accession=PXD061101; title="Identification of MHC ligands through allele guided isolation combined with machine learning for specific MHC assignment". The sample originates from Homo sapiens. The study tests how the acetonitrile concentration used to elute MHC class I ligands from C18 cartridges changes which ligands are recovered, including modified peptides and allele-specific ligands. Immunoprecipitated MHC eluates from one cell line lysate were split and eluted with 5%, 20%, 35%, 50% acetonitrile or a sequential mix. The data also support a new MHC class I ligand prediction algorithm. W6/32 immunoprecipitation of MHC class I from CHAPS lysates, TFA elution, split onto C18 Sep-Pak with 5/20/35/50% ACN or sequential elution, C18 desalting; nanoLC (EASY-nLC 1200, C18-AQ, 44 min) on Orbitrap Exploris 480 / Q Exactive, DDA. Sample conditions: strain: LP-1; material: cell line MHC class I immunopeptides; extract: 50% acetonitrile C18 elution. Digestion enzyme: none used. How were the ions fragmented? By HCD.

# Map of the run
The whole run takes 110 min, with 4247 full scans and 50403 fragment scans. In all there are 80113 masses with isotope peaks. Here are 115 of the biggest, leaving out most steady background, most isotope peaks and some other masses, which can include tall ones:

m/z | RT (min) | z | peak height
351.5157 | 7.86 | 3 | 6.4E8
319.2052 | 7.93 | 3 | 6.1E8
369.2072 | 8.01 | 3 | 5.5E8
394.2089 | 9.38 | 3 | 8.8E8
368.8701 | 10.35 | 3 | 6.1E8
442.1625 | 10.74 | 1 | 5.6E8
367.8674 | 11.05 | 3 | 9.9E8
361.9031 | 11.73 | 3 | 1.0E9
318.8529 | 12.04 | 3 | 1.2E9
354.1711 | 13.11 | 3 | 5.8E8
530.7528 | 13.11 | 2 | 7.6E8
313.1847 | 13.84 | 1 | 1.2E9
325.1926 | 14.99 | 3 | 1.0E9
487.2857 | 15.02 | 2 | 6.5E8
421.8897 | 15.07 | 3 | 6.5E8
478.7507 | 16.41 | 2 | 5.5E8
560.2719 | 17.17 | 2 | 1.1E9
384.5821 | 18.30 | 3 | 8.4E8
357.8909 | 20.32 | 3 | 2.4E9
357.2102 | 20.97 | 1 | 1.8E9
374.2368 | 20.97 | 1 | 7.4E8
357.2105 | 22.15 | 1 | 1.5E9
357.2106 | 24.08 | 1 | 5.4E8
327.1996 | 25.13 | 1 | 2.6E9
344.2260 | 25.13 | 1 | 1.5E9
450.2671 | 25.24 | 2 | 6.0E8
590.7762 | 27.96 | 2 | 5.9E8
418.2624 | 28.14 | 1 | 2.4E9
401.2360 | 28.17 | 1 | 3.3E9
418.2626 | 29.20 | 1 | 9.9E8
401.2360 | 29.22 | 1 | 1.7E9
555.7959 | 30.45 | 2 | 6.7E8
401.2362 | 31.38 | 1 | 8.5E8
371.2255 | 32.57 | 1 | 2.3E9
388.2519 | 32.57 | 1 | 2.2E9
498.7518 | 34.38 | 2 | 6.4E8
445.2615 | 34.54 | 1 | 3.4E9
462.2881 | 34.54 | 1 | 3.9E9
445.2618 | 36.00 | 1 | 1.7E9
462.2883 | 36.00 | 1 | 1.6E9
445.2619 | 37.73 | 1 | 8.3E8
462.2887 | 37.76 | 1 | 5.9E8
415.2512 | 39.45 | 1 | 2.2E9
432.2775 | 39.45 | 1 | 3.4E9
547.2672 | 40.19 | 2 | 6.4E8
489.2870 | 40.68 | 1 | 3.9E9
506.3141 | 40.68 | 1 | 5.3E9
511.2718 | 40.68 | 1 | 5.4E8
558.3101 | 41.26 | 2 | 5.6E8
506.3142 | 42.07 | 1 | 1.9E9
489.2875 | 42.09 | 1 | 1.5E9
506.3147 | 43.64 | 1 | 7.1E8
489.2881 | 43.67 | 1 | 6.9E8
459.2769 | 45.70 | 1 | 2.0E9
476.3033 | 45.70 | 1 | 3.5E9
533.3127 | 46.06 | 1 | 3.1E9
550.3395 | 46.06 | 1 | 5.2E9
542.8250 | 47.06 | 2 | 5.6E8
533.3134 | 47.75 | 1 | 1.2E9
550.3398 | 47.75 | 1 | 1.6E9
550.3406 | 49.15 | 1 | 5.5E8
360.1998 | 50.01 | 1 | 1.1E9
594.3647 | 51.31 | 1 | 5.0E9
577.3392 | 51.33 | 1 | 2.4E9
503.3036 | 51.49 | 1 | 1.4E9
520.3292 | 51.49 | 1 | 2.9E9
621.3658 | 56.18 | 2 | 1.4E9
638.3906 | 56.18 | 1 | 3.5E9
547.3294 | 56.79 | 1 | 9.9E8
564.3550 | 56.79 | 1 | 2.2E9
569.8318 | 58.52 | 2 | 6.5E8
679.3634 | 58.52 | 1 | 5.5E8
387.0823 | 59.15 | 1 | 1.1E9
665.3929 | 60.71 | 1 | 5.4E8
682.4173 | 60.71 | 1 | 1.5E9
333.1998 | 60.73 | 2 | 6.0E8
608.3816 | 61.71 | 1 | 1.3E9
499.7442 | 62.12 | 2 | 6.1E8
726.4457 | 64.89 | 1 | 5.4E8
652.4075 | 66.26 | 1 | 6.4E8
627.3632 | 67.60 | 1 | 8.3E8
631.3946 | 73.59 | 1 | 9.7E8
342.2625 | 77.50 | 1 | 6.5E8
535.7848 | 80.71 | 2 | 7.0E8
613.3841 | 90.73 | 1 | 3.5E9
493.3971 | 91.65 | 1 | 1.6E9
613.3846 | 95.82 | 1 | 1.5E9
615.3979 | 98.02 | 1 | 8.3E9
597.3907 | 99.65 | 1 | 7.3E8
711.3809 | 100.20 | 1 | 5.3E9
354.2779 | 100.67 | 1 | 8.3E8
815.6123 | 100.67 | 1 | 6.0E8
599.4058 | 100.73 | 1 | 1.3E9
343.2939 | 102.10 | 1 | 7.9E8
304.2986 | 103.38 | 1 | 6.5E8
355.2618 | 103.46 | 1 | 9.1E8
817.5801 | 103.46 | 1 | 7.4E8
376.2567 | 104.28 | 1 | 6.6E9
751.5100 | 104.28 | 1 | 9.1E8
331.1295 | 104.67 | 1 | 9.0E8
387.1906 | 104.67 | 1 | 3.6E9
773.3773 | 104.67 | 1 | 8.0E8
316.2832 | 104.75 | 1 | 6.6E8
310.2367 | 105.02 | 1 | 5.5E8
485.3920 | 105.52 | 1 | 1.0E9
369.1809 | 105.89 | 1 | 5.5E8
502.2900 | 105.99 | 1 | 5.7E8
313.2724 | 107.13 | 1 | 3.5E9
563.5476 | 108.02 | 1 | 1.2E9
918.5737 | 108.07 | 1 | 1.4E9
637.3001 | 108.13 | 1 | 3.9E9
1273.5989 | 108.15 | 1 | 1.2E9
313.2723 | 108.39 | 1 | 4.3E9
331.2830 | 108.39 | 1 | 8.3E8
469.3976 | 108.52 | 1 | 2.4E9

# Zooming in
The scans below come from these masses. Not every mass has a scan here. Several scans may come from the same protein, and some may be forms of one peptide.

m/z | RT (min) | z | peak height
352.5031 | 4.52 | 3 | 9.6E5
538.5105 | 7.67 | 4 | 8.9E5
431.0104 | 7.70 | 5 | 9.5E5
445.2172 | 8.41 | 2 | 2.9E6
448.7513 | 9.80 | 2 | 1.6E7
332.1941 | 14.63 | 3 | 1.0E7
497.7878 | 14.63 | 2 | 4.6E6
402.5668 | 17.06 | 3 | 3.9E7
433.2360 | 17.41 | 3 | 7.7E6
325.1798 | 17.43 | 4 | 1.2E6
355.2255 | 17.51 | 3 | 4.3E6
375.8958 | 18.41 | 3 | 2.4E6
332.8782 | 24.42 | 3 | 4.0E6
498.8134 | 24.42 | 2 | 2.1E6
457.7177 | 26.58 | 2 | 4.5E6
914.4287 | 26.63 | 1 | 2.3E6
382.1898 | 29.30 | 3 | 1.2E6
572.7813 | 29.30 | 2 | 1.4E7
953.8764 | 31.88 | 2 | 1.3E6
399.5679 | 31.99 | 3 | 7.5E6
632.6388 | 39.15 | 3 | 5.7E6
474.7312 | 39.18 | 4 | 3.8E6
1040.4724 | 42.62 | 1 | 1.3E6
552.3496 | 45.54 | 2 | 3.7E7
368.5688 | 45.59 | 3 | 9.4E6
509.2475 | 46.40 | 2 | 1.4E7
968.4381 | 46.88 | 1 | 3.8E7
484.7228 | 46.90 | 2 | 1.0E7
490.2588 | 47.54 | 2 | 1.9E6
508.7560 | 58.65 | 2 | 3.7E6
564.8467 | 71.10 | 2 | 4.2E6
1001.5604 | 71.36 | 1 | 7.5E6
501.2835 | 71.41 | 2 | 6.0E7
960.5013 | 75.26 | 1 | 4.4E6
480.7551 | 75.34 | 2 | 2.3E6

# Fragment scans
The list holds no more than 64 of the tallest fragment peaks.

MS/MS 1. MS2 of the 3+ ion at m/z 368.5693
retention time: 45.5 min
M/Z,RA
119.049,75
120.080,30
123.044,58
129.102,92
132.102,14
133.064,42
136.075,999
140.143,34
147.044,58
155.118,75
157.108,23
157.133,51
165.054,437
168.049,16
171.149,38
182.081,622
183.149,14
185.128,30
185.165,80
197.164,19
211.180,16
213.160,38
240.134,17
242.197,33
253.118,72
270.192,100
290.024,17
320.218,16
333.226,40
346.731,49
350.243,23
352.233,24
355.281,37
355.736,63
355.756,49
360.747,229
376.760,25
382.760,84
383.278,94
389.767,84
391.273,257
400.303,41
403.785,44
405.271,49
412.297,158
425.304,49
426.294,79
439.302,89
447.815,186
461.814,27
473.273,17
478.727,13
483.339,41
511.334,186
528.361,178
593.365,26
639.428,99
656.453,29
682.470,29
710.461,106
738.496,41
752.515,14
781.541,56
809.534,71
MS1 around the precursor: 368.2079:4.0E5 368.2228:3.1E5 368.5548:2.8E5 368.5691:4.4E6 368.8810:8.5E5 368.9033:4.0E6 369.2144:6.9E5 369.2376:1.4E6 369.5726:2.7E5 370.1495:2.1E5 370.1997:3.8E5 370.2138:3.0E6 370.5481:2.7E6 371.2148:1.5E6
Proposed peptides:
  RLLQKVLAY (0.99)
Peak labels: 136.08 [Imm-Y], 182.08 [y1], 360.75 [b6-H2O++], 511.33 [b4], 270.19 [b2], 639.43 [b5], 383.28 [b3], 185.17 [VL-CO internal], 426.29 [b7++], 253.12 [y2], 157.13 [LA-CO internal], 738.50 [b6], 483.34 [a4], 213.16 [VL internal], 355.28 [a3], 242.20 [a2], 185.13 [LA internal], 461.81 [b8++], 593.37 [y5], 320.22 [b5++]

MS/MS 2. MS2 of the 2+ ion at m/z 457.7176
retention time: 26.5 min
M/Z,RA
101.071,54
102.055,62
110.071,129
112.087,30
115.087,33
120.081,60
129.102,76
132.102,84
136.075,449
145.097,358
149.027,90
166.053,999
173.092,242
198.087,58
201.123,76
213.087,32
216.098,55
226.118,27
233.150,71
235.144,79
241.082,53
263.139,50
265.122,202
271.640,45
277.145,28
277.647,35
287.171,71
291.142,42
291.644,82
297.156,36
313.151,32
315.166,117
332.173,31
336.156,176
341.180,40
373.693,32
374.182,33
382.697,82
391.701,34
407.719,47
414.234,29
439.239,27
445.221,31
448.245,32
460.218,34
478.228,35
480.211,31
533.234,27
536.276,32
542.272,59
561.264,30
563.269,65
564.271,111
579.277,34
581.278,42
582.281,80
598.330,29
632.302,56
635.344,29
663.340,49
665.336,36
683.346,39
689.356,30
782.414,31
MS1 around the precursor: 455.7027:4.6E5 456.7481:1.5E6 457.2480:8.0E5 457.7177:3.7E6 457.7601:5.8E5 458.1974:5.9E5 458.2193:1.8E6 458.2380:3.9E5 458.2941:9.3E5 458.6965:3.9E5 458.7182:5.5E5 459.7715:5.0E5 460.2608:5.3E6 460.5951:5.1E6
Proposed peptides:
  TAYVGSAVM[+15.9949] (0.99)
Peak labels: 166.05 [y1], 136.08 [Imm-Y], 145.10 [a2], 173.09 [b2], 265.12 [y2], 336.16 [b3], 315.17 [VGSA internal], 235.14 [YV-CO internal], 201.12 [y2-CH4SO], 102.06 [y1-CH4SO], 198.09 [GSA-H2O internal], 632.30 [b7-H2O], 216.10 [GSA internal], 263.14 [YV internal], 579.28 [b6], 480.21 [y5], 561.26 [b6-H2O]

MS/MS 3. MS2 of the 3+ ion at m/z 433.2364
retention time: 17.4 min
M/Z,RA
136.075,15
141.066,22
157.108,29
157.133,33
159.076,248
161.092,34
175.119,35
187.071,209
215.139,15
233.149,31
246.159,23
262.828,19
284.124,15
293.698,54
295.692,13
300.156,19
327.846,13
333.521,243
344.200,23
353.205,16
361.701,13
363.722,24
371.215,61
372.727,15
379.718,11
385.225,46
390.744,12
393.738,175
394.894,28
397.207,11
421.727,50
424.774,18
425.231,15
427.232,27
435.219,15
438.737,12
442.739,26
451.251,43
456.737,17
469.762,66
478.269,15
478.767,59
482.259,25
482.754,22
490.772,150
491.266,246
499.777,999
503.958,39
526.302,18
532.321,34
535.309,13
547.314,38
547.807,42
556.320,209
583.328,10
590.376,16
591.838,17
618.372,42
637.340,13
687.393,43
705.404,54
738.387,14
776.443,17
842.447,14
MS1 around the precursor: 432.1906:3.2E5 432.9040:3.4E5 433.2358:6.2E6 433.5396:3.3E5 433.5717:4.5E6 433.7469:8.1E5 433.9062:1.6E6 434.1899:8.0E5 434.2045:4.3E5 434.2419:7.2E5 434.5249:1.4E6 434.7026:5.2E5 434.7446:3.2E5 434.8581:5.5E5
Proposed peptides:
  DALPDAERRVR (0.99)
Peak labels: 499.78 [y8++], 159.08 [a2], 491.27 [y8-NH3++], 333.52 [y8+++], 187.07 [b2], 556.32 [y9++], 393.74 [y6++], 490.77 [y8-H2O++], 371.22 [y9+++], 293.70 [y4++], 385.23 [y6-NH3++], 451.25 [y7++], 547.81 [y9-NH3++], 547.31 [y9-H2O++], 175.12 [y1], 157.11 [y1-H2O], 394.89 [y10+++], 427.23 [p-H2O+++], 442.74 [y7-NH3++], 300.16 [b3], 591.84 [y10++], 284.12 [PDA internal], 397.21 [b4], 583.33 [y10-NH3++]

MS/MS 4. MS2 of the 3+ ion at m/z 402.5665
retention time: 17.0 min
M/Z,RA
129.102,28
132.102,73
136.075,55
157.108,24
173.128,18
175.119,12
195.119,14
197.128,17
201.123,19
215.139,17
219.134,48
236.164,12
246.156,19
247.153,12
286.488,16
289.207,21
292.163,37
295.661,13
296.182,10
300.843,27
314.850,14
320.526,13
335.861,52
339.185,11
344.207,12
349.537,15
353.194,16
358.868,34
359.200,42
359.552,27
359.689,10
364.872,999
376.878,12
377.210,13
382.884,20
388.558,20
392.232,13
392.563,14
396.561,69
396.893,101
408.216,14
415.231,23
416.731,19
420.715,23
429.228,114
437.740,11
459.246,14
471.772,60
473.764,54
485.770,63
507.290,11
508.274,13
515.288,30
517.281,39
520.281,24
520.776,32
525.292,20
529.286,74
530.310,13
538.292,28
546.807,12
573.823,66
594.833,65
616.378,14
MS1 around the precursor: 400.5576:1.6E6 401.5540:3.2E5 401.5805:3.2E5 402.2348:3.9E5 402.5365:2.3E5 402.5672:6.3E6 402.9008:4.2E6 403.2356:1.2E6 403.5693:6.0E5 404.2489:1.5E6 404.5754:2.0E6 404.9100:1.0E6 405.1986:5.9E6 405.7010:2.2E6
Proposed peptides:
  RRYNQRISL (0.99)
Peak labels: 429.23 [b6-NH3++], 396.89 [p-NH3+++], 529.29 [b8-NH3++], 132.10 [y1], 396.56 [p-H2O+++], 485.77 [b7-NH3++], 136.08 [Imm-Y], 219.13 [y2], 157.11 [b2++], 525.29 [y8++], 201.12 [y2-H2O], 616.38 [y5], 459.25 [b3-NH3], 295.66 [b4++], 437.74 [b6++], 359.69 [b5++], 296.18 [b2-NH3]

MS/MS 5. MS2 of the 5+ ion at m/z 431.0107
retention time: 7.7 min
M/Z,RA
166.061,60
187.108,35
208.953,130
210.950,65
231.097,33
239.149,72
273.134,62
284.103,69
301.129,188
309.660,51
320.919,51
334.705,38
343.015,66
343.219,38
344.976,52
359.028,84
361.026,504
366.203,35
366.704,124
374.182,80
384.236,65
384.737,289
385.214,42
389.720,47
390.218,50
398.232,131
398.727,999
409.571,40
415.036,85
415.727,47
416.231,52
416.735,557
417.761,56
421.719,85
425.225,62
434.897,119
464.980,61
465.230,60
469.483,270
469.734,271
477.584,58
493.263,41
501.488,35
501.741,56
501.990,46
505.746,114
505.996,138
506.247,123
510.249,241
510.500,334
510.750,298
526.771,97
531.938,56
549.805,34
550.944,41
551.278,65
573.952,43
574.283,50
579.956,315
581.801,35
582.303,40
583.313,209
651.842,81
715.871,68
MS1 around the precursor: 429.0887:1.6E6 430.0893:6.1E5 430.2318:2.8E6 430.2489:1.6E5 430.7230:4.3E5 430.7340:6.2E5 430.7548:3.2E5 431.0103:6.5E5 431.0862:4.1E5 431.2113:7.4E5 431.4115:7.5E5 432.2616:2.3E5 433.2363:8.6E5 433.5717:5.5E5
Proposed peptides:
  [+42.0106]-AYHSGYGAHGSKHRARAAPD (0.90)
Peak labels: 579.96 [y17+++], 583.31 [y11++], 434.90 [y12+++], 651.84 [y12++], 715.87 [y14++], 551.28 [y16+++ 13C], 477.58 [y14+++], 531.94 [y15+++], 550.94 [y16+++], 582.30 [y6-H2O], 231.10 [y2]

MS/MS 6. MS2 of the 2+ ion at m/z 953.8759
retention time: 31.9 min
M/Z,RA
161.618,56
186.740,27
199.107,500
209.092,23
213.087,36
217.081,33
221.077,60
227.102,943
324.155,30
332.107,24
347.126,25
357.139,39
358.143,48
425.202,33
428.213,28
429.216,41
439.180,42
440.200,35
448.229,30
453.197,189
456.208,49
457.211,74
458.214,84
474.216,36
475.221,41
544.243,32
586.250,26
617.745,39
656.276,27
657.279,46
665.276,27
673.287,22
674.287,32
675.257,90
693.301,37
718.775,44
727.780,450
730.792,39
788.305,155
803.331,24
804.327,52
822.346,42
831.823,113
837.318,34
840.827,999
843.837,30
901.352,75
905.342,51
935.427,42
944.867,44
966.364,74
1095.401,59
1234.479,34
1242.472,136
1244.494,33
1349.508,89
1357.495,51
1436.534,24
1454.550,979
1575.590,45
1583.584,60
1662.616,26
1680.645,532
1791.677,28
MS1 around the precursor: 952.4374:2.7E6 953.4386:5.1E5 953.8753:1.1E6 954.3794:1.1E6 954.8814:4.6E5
Proposed peptides:
  PEPEPDFEERDESEDS (0.99)
Peak labels: 840.83 [y14++], 1454.55 [y12], 227.10 [b2], 1680.65 [y14], 199.11 [a2], 727.78 [y12++], 453.20 [b4], 1242.47 [y10], 831.82 [y14-H2O++], 901.35 [b15++], 966.36 [y8], 221.08 [y2], 1583.58 [y13], 1095.40 [y9], 1357.50 [y11], 905.34 [y15++], 944.87 [p-H2O++], 718.78 [y12-H2O++], 439.18 [PEPD internal], 213.09 [PD internal], 837.32 [y7], 425.20 [a4], 217.08 [ES internal], 324.16 [b3], 843.84 [b14++], 1791.68 [y15-H2O], 665.28 [b6], 586.25 [PEPDF internal], 332.11 [y3-H2O], 1436.53 [y12-H2O], 209.09 [b2-H2O]

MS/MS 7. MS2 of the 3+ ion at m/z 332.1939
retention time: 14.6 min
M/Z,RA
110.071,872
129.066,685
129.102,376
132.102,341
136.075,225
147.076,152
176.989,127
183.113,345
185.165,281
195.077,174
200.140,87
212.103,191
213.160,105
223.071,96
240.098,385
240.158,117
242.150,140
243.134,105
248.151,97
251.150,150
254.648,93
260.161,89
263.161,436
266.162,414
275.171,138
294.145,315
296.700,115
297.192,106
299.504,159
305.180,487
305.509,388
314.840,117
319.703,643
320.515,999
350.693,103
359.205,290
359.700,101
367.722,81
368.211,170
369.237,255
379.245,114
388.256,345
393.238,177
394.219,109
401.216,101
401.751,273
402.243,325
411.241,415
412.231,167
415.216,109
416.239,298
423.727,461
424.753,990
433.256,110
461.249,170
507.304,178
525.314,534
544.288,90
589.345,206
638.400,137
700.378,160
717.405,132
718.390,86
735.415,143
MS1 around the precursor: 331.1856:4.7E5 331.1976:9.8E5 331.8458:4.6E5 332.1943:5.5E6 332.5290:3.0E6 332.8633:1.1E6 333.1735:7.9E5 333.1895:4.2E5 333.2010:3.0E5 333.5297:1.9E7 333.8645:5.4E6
Proposed peptides:
  EQVLHKQL (0.99)
Peak labels: 424.75 [y7-NH3++], 110.07 [Imm-H], 319.70 [y5++], 525.31 [y4], 423.73 [b7-NH3++], 263.16 [y4++], 266.16 [HK internal], 240.10 [b2-H2O], 388.26 [y3], 132.10 [y1], 359.21 [b6-H2O++], 185.17 [VL-CO internal], 369.24 [y6++], 507.30 [y4-H2O], 368.21 [b6++], 251.15 [LH internal], 735.42 [b6], 242.15 [y2-H2O], 638.40 [y5], 717.41 [b6-H2O], 379.25 [LHK internal], 394.22 [HKQ internal], 243.13 [y2-NH3], 213.16 [VL internal], 359.70 [b6-NH3++], 254.65 [y4-NH3++], 260.16 [y2], 718.39 [b6-NH3]

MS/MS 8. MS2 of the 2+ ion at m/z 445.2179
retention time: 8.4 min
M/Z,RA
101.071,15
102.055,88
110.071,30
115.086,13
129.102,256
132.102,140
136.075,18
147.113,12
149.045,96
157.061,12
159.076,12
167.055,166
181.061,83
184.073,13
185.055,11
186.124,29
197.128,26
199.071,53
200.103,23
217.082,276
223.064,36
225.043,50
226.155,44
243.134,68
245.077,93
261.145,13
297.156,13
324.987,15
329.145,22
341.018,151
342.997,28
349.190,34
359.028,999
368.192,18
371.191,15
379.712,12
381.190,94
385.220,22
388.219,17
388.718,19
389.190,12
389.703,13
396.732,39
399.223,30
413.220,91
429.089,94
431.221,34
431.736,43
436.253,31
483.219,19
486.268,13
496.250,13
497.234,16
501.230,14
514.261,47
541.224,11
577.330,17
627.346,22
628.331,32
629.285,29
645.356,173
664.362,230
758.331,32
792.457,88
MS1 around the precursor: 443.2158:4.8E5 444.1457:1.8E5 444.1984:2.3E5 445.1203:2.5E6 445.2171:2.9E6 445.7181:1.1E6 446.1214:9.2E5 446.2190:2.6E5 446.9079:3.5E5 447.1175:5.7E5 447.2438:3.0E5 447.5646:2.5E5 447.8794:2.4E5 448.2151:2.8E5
Proposed peptides:
  DEGKAQEL (0.85)
  something else (0.15)
Peak labels: 217.08 [a2], 645.36 [y6], 132.10 [y1], 245.08 [b2], 102.06 [Imm-E], 243.13 [y2-H2O], 628.33 [y6-NH3], 758.33 [b7], 629.29 [b6], 329.15 [AQE internal], 627.35 [y6-H2O], 385.22 [GKAQ internal], 483.22 [b5-H2O], 101.07 [Imm-Q], 371.19 [y3-H2O], 501.23 [b5], 261.15 [y2]

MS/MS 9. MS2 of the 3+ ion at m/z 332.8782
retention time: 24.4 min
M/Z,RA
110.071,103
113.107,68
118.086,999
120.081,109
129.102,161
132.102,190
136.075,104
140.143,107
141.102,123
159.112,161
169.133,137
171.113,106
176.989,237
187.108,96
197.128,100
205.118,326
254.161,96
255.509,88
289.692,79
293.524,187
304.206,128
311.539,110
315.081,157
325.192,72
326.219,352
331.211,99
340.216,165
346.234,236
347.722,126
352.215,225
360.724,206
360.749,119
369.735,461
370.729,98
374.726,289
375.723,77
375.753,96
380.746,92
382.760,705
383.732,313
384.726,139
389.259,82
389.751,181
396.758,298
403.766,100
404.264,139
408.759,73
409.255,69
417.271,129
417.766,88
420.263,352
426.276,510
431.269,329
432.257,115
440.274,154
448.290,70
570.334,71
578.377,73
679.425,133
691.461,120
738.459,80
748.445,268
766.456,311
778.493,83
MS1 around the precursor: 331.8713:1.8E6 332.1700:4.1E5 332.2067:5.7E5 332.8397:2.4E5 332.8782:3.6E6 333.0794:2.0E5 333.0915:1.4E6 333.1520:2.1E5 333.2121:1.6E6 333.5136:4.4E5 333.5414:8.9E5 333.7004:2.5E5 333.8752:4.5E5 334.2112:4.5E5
Proposed peptides:
  TPRKPVLSV (0.99)
Peak labels: 118.09 [y1], 431.27 [b8-H2O++], 205.12 [y2], 396.76 [b7++], 340.22 [b6++], 440.27 [b8++], 679.43 [b6], 417.27 [y4], 691.46 [PRKPVL internal], 171.11 [a2], 331.21 [b6-H2O++], 187.11 [y2-H2O], 578.38 [PRKPV internal], 448.29 [y8++]

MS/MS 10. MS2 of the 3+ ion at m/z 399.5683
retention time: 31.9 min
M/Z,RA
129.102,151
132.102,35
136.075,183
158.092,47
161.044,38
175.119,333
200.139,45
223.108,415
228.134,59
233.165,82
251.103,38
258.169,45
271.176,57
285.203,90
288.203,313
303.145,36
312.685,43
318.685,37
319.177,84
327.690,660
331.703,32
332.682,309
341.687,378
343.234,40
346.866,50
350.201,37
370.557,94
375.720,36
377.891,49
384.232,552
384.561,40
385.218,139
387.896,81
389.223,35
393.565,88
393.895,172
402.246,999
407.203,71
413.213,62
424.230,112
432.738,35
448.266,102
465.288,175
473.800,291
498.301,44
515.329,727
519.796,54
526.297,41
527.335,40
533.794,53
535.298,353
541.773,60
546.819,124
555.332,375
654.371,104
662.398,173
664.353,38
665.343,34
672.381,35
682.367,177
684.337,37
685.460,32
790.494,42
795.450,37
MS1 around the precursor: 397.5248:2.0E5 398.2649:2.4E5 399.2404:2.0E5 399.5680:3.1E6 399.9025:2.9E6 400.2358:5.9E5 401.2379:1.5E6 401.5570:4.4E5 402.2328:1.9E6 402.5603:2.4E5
Proposed peptides:
  SYRKFLNLR (0.99)
Peak labels: 402.25 [y3], 515.33 [y4], 223.11 [a2], 341.69 [b5++], 555.33 [y8++], 535.30 [b4], 175.12 [y1], 288.20 [y2], 332.68 [b5-H2O++], 473.80 [y7++], 136.08 [Imm-Y], 682.37 [b5], 465.29 [y7-NH3++], 662.40 [y5], 393.90 [p-NH3+++], 385.22 [y3-NH3], 546.82 [y8-NH3++], 654.37 [a5], 448.27 [YRK internal], 370.56 [y8+++], 285.20 [RK internal], 393.57 [p-H2O+++], 407.20 [b3], 228.13 [LN internal], 271.18 [y2-NH3], 158.09 [y1-NH3], 200.14 [LN-CO internal], 258.17 [y4++], 498.30 [y4-NH3], 790.49 [y6], 251.10 [b2], 664.35 [b5-H2O], 795.45 [b6], 389.22 [b6-H2O++], 665.34 [b5-NH3], 331.70 [y5++]

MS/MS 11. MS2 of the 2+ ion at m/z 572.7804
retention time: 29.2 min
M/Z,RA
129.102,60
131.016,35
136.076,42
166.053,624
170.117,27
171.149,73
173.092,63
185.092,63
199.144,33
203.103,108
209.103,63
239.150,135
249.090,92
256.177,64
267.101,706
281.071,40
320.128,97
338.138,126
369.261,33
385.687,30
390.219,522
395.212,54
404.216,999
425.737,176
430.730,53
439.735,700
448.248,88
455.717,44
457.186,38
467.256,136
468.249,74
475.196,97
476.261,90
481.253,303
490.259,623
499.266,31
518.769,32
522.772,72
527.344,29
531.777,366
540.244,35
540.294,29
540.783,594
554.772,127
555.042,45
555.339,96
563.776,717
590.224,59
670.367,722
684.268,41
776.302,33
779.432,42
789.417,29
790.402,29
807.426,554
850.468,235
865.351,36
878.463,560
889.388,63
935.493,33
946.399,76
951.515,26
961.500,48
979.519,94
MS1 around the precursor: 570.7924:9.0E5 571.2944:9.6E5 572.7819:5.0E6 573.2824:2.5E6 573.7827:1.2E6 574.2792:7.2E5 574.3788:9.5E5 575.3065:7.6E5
Proposed peptides:
  VRLWDHATM[+15.9949] (0.99)
Peak labels: 404.22 [b6++], 670.37 [b5], 563.78 [p-H2O++], 267.10 [y2], 439.74 [b7++], 166.05 [y1], 490.26 [b8++], 540.78 [p-CH4SO++], 878.46 [b7], 807.43 [b6], 481.25 [b8-H2O++], 850.47 [a7], 239.15 [b2-NH3], 338.14 [y3], 203.10 [y2-CH4SO], 475.20 [y4], 320.13 [y3-H2O], 555.34 [b4], 979.52 [b8], 249.09 [y2-H2O], 256.18 [b2], 173.09 [AT internal], 209.10 [HA internal], 889.39 [y7], 590.22 [y5], 395.21 [b6-H2O++], 430.73 [b7-H2O++], 961.50 [b8-H2O], 779.43 [a6], 457.19 [y4-H2O], 369.26 [b3], 776.30 [y6], 789.42 [b6-H2O], 527.34 [a4], 790.40 [b6-NH3], 951.52 [a8]

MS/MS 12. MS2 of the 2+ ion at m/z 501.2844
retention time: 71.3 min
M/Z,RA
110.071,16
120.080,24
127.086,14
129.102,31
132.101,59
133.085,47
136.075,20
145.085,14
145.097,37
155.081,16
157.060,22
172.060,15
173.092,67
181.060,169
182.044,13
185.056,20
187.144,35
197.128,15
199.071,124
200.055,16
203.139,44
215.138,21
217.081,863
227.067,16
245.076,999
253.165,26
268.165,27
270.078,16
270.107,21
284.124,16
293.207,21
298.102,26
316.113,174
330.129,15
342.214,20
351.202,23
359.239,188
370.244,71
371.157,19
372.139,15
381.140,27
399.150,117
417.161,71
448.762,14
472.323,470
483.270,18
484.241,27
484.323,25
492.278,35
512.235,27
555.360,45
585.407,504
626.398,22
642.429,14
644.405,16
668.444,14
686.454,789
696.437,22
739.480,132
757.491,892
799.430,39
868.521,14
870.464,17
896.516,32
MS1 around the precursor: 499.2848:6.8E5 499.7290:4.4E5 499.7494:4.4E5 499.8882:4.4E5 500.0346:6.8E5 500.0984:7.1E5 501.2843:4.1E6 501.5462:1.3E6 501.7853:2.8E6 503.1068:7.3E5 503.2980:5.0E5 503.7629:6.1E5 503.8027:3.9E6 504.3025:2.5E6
Proposed peptides:
  DEATLLRAL (0.99)
Peak labels: 245.08 [b2], 757.49 [y7], 217.08 [a2], 686.45 [y6], 585.41 [y5], 472.32 [y4], 359.24 [y3], 316.11 [b3], 739.48 [y7-H2O], 399.15 [b4-H2O], 417.16 [b4], 370.24 [y7-H2O++], 173.09 [AT internal], 132.10 [y1], 203.14 [y2], 799.43 [b7], 145.10 [AT-CO internal], 492.28 [p-H2O++], 187.14 [TL-CO internal], 512.24 [b5-H2O], 298.10 [b3-H2O], 484.32 [TLLR internal], 293.21 [y5++], 215.14 [TL internal], 342.21 [y3-NH3], 870.46 [b8], 227.07 [b2-H2O], 155.08 [AT-H2O internal], 197.13 [TL-H2O internal], 868.52 [y8-H2O], 668.44 [y6-H2O]

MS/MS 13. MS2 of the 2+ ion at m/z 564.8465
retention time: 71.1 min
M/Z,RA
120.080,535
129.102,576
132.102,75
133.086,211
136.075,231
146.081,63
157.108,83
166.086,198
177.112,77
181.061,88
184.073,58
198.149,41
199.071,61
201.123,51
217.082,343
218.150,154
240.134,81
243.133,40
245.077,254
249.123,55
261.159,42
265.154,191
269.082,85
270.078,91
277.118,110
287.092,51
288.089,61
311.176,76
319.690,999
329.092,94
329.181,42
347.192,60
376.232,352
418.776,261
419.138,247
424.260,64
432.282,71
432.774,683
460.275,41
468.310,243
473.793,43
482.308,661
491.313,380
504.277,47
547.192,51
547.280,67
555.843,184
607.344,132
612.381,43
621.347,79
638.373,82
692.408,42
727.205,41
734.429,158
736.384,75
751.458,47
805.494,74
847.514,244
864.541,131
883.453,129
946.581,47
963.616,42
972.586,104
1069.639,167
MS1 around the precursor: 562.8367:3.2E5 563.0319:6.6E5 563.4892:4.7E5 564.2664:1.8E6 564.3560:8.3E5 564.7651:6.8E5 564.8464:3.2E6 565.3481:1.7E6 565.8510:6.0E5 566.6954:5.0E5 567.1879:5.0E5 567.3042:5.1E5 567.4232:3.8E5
Proposed peptides:
  RPRIDLIVF (0.99)
Peak labels: 319.69 [b5++], 432.77 [b7++], 482.31 [b8++], 120.08 [Imm-F], 376.23 [b6++], 847.51 [b7-NH3], 166.09 [y1], 265.15 [y2], 555.84 [p-H2O++], 734.43 [b6-NH3], 864.54 [b7], 972.59 [y8], 638.37 [b5], 621.35 [b5-NH3], 311.18 [b5-NH3++], 424.26 [b7-NH3++], 946.58 [b8-NH3], 751.46 [b6], 473.79 [b8-NH3++], 963.62 [b8]

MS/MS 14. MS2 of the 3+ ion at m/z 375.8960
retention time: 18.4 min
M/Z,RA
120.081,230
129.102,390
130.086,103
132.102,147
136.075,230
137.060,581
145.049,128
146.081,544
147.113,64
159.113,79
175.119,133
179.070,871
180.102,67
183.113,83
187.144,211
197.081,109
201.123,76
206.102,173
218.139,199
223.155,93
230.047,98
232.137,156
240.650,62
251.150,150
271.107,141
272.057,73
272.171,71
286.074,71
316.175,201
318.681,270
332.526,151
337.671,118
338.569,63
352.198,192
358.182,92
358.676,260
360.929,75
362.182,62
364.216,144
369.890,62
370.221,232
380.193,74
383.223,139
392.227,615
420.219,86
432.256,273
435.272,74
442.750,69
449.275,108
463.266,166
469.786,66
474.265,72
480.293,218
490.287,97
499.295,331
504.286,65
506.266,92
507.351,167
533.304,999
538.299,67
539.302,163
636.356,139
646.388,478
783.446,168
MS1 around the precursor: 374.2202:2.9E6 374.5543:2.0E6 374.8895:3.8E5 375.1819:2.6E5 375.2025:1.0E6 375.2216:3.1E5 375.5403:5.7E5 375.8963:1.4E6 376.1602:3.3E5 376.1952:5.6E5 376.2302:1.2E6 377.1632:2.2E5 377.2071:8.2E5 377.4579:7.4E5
Proposed peptides:
  KTIHLTGRSL (0.99)
Peak labels: 533.30 [y5], 392.23 [y7++], 646.39 [y6], 499.30 [y9++], 432.26 [y4], 370.22 [p-NH3+++], 480.29 [b4], 352.20 [TIH internal], 783.45 [y7], 463.27 [b4-NH3], 232.14 [b4-NH3++], 132.10 [y1], 383.22 [y7-H2O++], 490.29 [y9-H2O++], 201.12 [y2-H2O], 240.65 [b4++], 369.89 [p-H2O+++]

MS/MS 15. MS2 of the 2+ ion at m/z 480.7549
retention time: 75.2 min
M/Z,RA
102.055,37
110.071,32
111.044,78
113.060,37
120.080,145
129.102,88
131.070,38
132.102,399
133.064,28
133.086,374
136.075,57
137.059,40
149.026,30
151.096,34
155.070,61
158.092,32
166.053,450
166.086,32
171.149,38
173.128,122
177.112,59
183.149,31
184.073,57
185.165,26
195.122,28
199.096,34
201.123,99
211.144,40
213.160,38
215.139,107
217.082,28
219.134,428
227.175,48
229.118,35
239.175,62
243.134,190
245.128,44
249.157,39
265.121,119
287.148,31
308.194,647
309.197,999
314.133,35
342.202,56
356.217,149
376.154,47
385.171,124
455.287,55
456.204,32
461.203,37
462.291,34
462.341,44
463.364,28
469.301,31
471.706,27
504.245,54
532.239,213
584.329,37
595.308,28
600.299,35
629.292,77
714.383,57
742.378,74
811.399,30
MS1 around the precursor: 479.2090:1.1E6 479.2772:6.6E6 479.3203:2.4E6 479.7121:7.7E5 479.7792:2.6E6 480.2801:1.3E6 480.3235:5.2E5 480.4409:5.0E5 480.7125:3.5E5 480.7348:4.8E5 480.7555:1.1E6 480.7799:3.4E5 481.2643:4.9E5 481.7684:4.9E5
Proposed peptides:
  FPSEAPISL (0.99)
Peak labels: 219.13 [y2], 132.10 [y1], 532.24 [b5], 120.08 [Imm-F], 385.17 [PSEA internal], 201.12 [y2-H2O], 629.29 [b6], 742.38 [b7], 714.38 [a7], 504.25 [a5], 245.13 [b2], 461.20 [b4], 102.06 [Imm-E], 314.13 [PSE internal], 811.40 [b8-H2O], 595.31 [PSEAPI internal]

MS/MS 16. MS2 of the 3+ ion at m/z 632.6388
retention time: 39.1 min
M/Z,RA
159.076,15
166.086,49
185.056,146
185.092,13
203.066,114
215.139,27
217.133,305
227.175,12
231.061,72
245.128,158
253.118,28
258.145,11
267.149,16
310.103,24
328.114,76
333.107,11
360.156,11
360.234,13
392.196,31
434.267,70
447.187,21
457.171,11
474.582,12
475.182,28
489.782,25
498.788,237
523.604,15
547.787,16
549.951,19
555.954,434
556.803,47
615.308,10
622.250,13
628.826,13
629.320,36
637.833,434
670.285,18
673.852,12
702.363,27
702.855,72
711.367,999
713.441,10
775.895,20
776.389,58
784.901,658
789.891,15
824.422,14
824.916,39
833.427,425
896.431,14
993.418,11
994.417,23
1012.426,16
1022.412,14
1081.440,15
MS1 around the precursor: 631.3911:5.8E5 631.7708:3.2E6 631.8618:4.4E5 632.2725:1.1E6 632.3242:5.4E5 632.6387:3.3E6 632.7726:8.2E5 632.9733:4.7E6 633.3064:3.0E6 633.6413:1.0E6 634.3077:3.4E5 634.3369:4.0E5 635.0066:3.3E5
Proposed peptides:
  DDPFFYDEHTLRKRG (0.99)
Peak labels: 711.37 [y11++], 784.90 [y12++], 555.95 [y13+++], 637.83 [y10++], 833.43 [y13++], 217.13 [PF-CO internal], 498.79 [y8++], 245.13 [PF internal], 203.07 [a2], 328.11 [b3], 231.06 [b2], 702.86 [y11-NH3++], 434.27 [y7++], 776.39 [y12-NH3++], 824.92 [y13-NH3++], 629.32 [y10-NH3++], 392.20 [PFF internal], 475.18 [b4], 702.36 [y11-H2O++], 215.14 [TL internal], 489.78 [y8-H2O++], 310.10 [b3-H2O], 447.19 [a4], 775.90 [y12-H2O++], 670.29 [PFFYD internal], 547.79 [y9-NH3++], 523.60 [y12+++], 824.42 [y13-H2O++], 622.25 [b5], 628.83 [y10-H2O++], 360.23 [y3], 457.17 [b4-H2O], 360.16 [DPF internal], 713.44 [y6-NH3]

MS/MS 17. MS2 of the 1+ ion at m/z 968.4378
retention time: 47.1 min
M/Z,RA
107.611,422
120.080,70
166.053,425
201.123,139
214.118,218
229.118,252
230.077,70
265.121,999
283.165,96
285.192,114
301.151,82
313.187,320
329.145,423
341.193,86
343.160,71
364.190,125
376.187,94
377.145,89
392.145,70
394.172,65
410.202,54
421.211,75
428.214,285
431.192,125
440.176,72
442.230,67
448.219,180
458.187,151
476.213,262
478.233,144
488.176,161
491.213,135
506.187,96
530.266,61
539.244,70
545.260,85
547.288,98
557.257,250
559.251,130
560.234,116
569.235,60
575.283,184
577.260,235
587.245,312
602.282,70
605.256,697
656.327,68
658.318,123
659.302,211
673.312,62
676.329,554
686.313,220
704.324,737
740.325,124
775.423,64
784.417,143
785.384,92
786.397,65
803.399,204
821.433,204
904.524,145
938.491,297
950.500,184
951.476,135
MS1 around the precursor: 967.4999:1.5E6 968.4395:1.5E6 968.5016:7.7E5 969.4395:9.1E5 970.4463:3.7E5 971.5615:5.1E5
Proposed peptides:
  VEFDGGVVM[+15.9949] (0.99)
Peak labels: 265.12 [y2], 704.32 [b7], 605.26 [b6], 676.33 [a7], 166.05 [y1], 329.15 [DGGV internal], 313.19 [GGVV internal], 587.25 [b6-H2O], 229.12 [b2], 577.26 [a6], 686.31 [b7-H2O], 214.12 [GGV internal], 803.40 [b8], 478.23 [y5], 201.12 [a2], 491.21 [b4], 364.19 [y3], 740.33 [y7], 376.19 [b3], 785.38 [b8-H2O], 377.15 [FDGG internal], 421.21 [y4], 120.08 [Imm-F], 230.08 [DGG internal], 392.15 [EFD internal]

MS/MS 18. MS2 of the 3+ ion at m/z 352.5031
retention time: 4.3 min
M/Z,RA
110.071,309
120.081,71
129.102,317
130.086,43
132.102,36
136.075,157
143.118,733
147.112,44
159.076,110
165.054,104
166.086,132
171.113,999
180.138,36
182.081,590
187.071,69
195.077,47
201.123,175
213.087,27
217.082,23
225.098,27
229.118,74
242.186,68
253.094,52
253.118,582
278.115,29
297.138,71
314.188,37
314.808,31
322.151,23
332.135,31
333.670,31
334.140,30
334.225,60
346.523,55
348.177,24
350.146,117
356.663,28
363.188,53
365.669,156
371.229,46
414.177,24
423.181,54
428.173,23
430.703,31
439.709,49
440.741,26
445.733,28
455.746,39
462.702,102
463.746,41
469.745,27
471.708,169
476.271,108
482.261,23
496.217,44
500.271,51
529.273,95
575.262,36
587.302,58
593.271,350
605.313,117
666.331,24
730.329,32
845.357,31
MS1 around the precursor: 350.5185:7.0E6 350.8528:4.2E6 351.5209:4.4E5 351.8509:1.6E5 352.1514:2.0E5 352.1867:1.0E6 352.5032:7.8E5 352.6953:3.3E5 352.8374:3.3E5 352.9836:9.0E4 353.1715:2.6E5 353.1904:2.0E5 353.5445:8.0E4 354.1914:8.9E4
Proposed peptides:
  LPDHPSRSM[+15.9949] (0.99)
Peak labels: 593.27 [y5], 110.07 [Imm-H], 471.71 [y8++], 365.67 [y6++], 462.70 [y8-H2O++], 529.27 [y5-CH4SO], 297.14 [y5++], 423.18 [y7++], 439.71 [y8-CH4SO++], 496.22 [y4], 575.26 [y5-H2O], 730.33 [y6], 314.81 [y8+++], 845.36 [y7], 333.67 [y6-CH4SO++], 356.66 [y6-H2O++], 666.33 [y6-CH4SO], 414.18 [y7-H2O++]

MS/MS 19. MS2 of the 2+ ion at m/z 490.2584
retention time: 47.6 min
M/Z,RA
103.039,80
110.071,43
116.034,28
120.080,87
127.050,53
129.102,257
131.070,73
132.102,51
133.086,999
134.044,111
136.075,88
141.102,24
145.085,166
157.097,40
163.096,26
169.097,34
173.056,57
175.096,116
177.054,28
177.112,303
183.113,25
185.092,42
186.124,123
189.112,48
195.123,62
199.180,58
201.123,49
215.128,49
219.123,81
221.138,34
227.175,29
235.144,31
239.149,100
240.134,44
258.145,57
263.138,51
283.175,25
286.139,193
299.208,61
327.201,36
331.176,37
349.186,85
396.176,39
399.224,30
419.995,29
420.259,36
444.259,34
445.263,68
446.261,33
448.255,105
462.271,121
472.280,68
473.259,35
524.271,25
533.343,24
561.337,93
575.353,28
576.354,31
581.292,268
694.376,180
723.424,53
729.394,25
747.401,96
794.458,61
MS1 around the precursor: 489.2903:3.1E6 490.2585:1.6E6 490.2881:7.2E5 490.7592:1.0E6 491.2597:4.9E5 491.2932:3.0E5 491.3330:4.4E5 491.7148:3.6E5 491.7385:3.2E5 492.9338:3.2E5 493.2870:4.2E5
Proposed peptides:
  GDILGKYVD (0.99)
Peak labels: 581.29 [y5], 286.14 [b3], 694.38 [y6], 462.27 [LGKY internal], 134.04 [y1], 448.26 [GKYV internal], 747.40 [b7], 136.08 [Imm-Y], 349.19 [GKY internal], 299.21 [LGK internal], 258.15 [a3], 173.06 [b2], 396.18 [y3], 399.22 [b4], 116.03 [y1-H2O], 729.39 [b7-H2O], 524.27 [y4]

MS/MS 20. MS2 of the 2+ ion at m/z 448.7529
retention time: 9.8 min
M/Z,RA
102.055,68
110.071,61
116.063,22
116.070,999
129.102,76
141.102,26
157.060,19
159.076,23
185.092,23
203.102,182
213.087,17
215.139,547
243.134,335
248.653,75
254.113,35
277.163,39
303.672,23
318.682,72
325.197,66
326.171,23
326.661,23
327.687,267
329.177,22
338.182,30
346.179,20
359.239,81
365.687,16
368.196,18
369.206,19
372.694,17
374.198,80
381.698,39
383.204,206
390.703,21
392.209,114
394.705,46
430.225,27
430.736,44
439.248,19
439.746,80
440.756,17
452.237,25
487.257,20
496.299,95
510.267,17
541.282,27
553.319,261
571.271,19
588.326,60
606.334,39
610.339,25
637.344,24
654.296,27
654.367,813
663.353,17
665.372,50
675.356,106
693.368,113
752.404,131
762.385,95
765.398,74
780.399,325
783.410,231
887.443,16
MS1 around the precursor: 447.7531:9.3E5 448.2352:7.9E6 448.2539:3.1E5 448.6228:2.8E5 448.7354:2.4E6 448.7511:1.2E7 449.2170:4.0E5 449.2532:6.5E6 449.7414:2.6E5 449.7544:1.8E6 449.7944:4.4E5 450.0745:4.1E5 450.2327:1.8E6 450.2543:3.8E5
Proposed peptides:
  LETGHRAL (0.99)
Peak labels: 654.37 [y6], 215.14 [a2], 243.13 [b2], 327.69 [y6++], 553.32 [y5], 783.41 [y7], 383.20 [b7++], 392.21 [y7++], 496.30 [y4], 359.24 [y3], 439.75 [p-H2O++], 374.20 [b7-H2O++], 248.65 [y4++], 765.40 [b7], 318.68 [y6-H2O++], 102.06 [Imm-E], 110.07 [Imm-H], 277.16 [y5++], 452.24 [TGHR internal], 637.34 [y6-NH3], 159.08 [TG internal], 326.17 [b3-H2O]

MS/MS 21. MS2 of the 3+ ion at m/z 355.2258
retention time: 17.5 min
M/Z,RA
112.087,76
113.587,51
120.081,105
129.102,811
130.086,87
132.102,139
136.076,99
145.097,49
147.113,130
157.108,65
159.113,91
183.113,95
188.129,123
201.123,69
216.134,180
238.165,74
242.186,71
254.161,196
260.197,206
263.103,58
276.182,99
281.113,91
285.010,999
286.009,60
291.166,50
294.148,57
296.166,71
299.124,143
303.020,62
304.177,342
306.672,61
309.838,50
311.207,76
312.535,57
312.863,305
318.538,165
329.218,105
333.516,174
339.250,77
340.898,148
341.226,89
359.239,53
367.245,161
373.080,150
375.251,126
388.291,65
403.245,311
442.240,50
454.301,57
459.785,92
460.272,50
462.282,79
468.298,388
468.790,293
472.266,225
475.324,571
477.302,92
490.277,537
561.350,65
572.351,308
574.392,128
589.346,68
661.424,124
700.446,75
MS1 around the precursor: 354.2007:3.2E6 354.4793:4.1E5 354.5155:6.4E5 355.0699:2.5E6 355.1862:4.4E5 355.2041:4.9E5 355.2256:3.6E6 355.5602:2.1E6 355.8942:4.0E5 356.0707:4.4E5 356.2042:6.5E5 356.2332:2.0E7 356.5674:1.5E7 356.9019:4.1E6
Proposed peptides:
  RFVSVSKLK (0.99)
Peak labels: 129.10 [y1-H2O], 475.32 [y4], 490.28 [b4], 304.18 [b2], 403.25 [b3], 472.27 [b4-H2O], 260.20 [y2], 147.11 [y1], 574.39 [y5], 375.25 [a3], 661.42 [y6], 120.08 [Imm-F], 329.22 [SKL internal], 276.18 [a2], 130.09 [y1-NH3], 462.28 [a4], 112.09 [Imm-R-NH3], 311.21 [SKL-H2O internal], 238.17 [y4++], 242.19 [y2-H2O], 589.35 [b5], 388.29 [y3], 561.35 [a5]

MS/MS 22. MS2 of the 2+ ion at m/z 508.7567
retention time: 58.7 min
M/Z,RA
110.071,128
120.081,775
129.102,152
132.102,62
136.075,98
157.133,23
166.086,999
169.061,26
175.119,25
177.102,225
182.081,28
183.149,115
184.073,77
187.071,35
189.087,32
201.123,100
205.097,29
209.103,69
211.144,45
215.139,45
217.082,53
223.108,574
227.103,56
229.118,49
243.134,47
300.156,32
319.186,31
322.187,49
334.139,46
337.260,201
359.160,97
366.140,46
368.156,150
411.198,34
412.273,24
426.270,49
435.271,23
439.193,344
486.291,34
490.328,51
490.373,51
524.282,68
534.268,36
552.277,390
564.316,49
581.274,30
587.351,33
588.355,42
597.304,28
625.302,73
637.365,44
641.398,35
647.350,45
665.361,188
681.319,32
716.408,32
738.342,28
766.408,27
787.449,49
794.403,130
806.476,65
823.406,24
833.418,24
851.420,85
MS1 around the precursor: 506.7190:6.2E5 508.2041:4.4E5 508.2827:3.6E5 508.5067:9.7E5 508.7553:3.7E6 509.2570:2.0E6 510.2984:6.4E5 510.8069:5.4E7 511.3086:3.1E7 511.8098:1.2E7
Proposed peptides:
  TEHALLEGF (0.99)
Peak labels: 166.09 [y1], 120.08 [Imm-F], 223.11 [y2], 552.28 [b5], 439.19 [b4], 665.36 [b6], 368.16 [b3], 794.40 [b7], 110.07 [Imm-H], 851.42 [b8], 209.10 [HA internal], 524.28 [a5], 322.19 [HAL internal], 243.13 [LE internal], 334.14 [y3-H2O], 647.35 [b6-H2O], 215.14 [LE-CO internal], 637.37 [a6], 534.27 [b5-H2O], 187.07 [EG internal], 411.20 [a4], 300.16 [LEG internal], 205.10 [y2-H2O], 766.41 [a7], 169.06 [EG-H2O internal], 833.42 [b8-H2O], 435.27 [HALL internal]

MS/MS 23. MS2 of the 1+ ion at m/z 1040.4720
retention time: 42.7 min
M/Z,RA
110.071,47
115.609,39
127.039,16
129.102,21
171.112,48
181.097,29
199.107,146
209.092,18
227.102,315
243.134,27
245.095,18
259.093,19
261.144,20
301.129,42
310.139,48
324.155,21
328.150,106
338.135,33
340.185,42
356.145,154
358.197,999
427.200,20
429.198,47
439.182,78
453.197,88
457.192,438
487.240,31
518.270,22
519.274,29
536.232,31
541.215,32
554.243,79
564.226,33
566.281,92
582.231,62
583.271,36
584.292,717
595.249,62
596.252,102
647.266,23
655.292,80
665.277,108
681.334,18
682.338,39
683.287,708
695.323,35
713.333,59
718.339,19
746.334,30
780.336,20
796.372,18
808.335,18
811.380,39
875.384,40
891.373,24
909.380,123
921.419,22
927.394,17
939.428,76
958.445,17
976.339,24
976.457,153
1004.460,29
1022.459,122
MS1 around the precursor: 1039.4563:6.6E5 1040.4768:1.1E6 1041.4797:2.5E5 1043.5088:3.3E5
Proposed peptides:
  TPEEPEPEL (0.90)
Peak labels: 358.20 [y3], 584.29 [y5], 683.29 [b6], 457.19 [b4], 227.10 [PE internal], 356.15 [PEE internal], 199.11 [b2], 909.38 [b8], 1022.46 [p-H2O], 665.28 [b6-H2O], 328.15 [b3], 566.28 [y5-H2O], 453.20 [PEEP internal], 655.29 [a6], 554.24 [b5], 439.18 [b4-H2O], 939.43 [y8], 713.33 [y6], 171.11 [a2], 429.20 [a4], 340.19 [y3-H2O], 695.32 [y6-H2O], 338.14 [PEE-H2O internal], 487.24 [y4], 536.23 [b5-H2O], 243.13 [y2-H2O], 891.37 [b8-H2O], 921.42 [y8-H2O], 324.16 [PEP internal], 780.34 [b7], 261.14 [y2], 259.09 [EE internal], 209.09 [PE-H2O internal]

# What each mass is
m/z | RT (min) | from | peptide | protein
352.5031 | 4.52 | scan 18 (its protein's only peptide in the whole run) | LPDHPSRSM[+15.9949] | HILPDA (rests on one peptide)
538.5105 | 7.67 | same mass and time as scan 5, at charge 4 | [+42.0106]-AYHSGYGAHGSKHRARAAPD | YIF1A
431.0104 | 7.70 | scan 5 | [+42.0106]-AYHSGYGAHGSKHRARAAPD | YIF1A
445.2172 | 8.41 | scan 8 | DEGKAQEL | SURF6
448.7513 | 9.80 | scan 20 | LETGHRAL | CINP
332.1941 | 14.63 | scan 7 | EQVLHKQL | ABRAXAS2
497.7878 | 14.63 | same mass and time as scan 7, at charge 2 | EQVLHKQL | ABRAXAS2
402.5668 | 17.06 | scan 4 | RRYNQRISL | ABRAXAS2
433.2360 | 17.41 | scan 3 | DALPDAERRVR | NOL3
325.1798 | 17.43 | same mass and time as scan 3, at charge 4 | DALPDAERRVR | NOL3
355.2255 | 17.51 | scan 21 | RFVSVSKLK | YIF1A
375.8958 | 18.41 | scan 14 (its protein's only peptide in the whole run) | KTIHLTGRSL | SGSH (rests on one peptide)
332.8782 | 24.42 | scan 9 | TPRKPVLSV | CINP
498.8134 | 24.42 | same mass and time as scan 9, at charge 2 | TPRKPVLSV | CINP
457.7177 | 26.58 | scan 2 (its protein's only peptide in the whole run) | TAYVGSAVM[+15.9949] | PLEKHB2 (rests on one peptide)
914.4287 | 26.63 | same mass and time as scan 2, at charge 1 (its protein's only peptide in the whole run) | TAYVGSAVM[+15.9949] | PLEKHB2 (rests on one peptide)
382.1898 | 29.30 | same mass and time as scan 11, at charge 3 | VRLWDHATM[+15.9949] | STRAP
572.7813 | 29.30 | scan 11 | VRLWDHATM[+15.9949] | STRAP
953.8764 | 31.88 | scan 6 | PEPEPDFEERDESEDS | NOL3
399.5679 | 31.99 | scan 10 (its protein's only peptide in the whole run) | SYRKFLNLR | SHCBP1 (rests on one peptide)
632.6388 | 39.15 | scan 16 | DDPFFYDEHTLRKRG | FXYD5
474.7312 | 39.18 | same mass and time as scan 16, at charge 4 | DDPFFYDEHTLRKRG | FXYD5
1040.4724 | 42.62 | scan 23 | TPEEPEPEL | NOL3
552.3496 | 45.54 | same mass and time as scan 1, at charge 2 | RLLQKVLAY | SAMD4B
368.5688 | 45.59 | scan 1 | RLLQKVLAY | SAMD4B
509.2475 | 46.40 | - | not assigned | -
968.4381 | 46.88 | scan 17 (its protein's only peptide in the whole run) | VEFDGGVVM[+15.9949] | PSMB9 (rests on one peptide)
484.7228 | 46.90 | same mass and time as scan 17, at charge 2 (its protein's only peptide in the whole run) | VEFDGGVVM[+15.9949] | PSMB9 (rests on one peptide)
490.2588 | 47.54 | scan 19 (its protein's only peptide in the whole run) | GDILGKYVD | HSPE1 (rests on one peptide)
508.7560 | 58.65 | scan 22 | TEHALLEGF | VPS33B
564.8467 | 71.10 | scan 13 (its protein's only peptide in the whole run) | RPRIDLIVF | CENPM (rests on one peptide)
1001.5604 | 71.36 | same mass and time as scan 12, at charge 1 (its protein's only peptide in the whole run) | DEATLLRAL | VPS25 (rests on one peptide)
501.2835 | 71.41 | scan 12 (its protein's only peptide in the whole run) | DEATLLRAL | VPS25 (rests on one peptide)
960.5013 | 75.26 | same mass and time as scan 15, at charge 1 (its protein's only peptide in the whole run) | FPSEAPISL | TMEM131L (rests on one peptide)
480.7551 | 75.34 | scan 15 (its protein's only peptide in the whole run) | FPSEAPISL | TMEM131L (rests on one peptide)

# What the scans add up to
- Scans 3, 6 and 23: 3 peptides of Nucleolar protein 3 (NOL3, O60936). These scans cover residues 49-59, 149-157 and 193-208 of its 208 residues.
- Scans 4 and 7: 2 peptides of BRISC complex subunit Abraxas 2 (ABRAXAS2, Q15018). These scans cover residues 109-116 and 152-160 of its 415 residues.
- Scans 5 and 21: 2 peptides of Protein YIF1A (YIF1A, O95070). These scans cover residues 2-21 and 84-92 of its 293 residues.
- Scans 9 and 20: 2 peptides of Cyclin-dependent kinase 2-interacting protein (CINP, Q9BW66). These scans cover residues 10-18 and 205-212 of its 212 residues.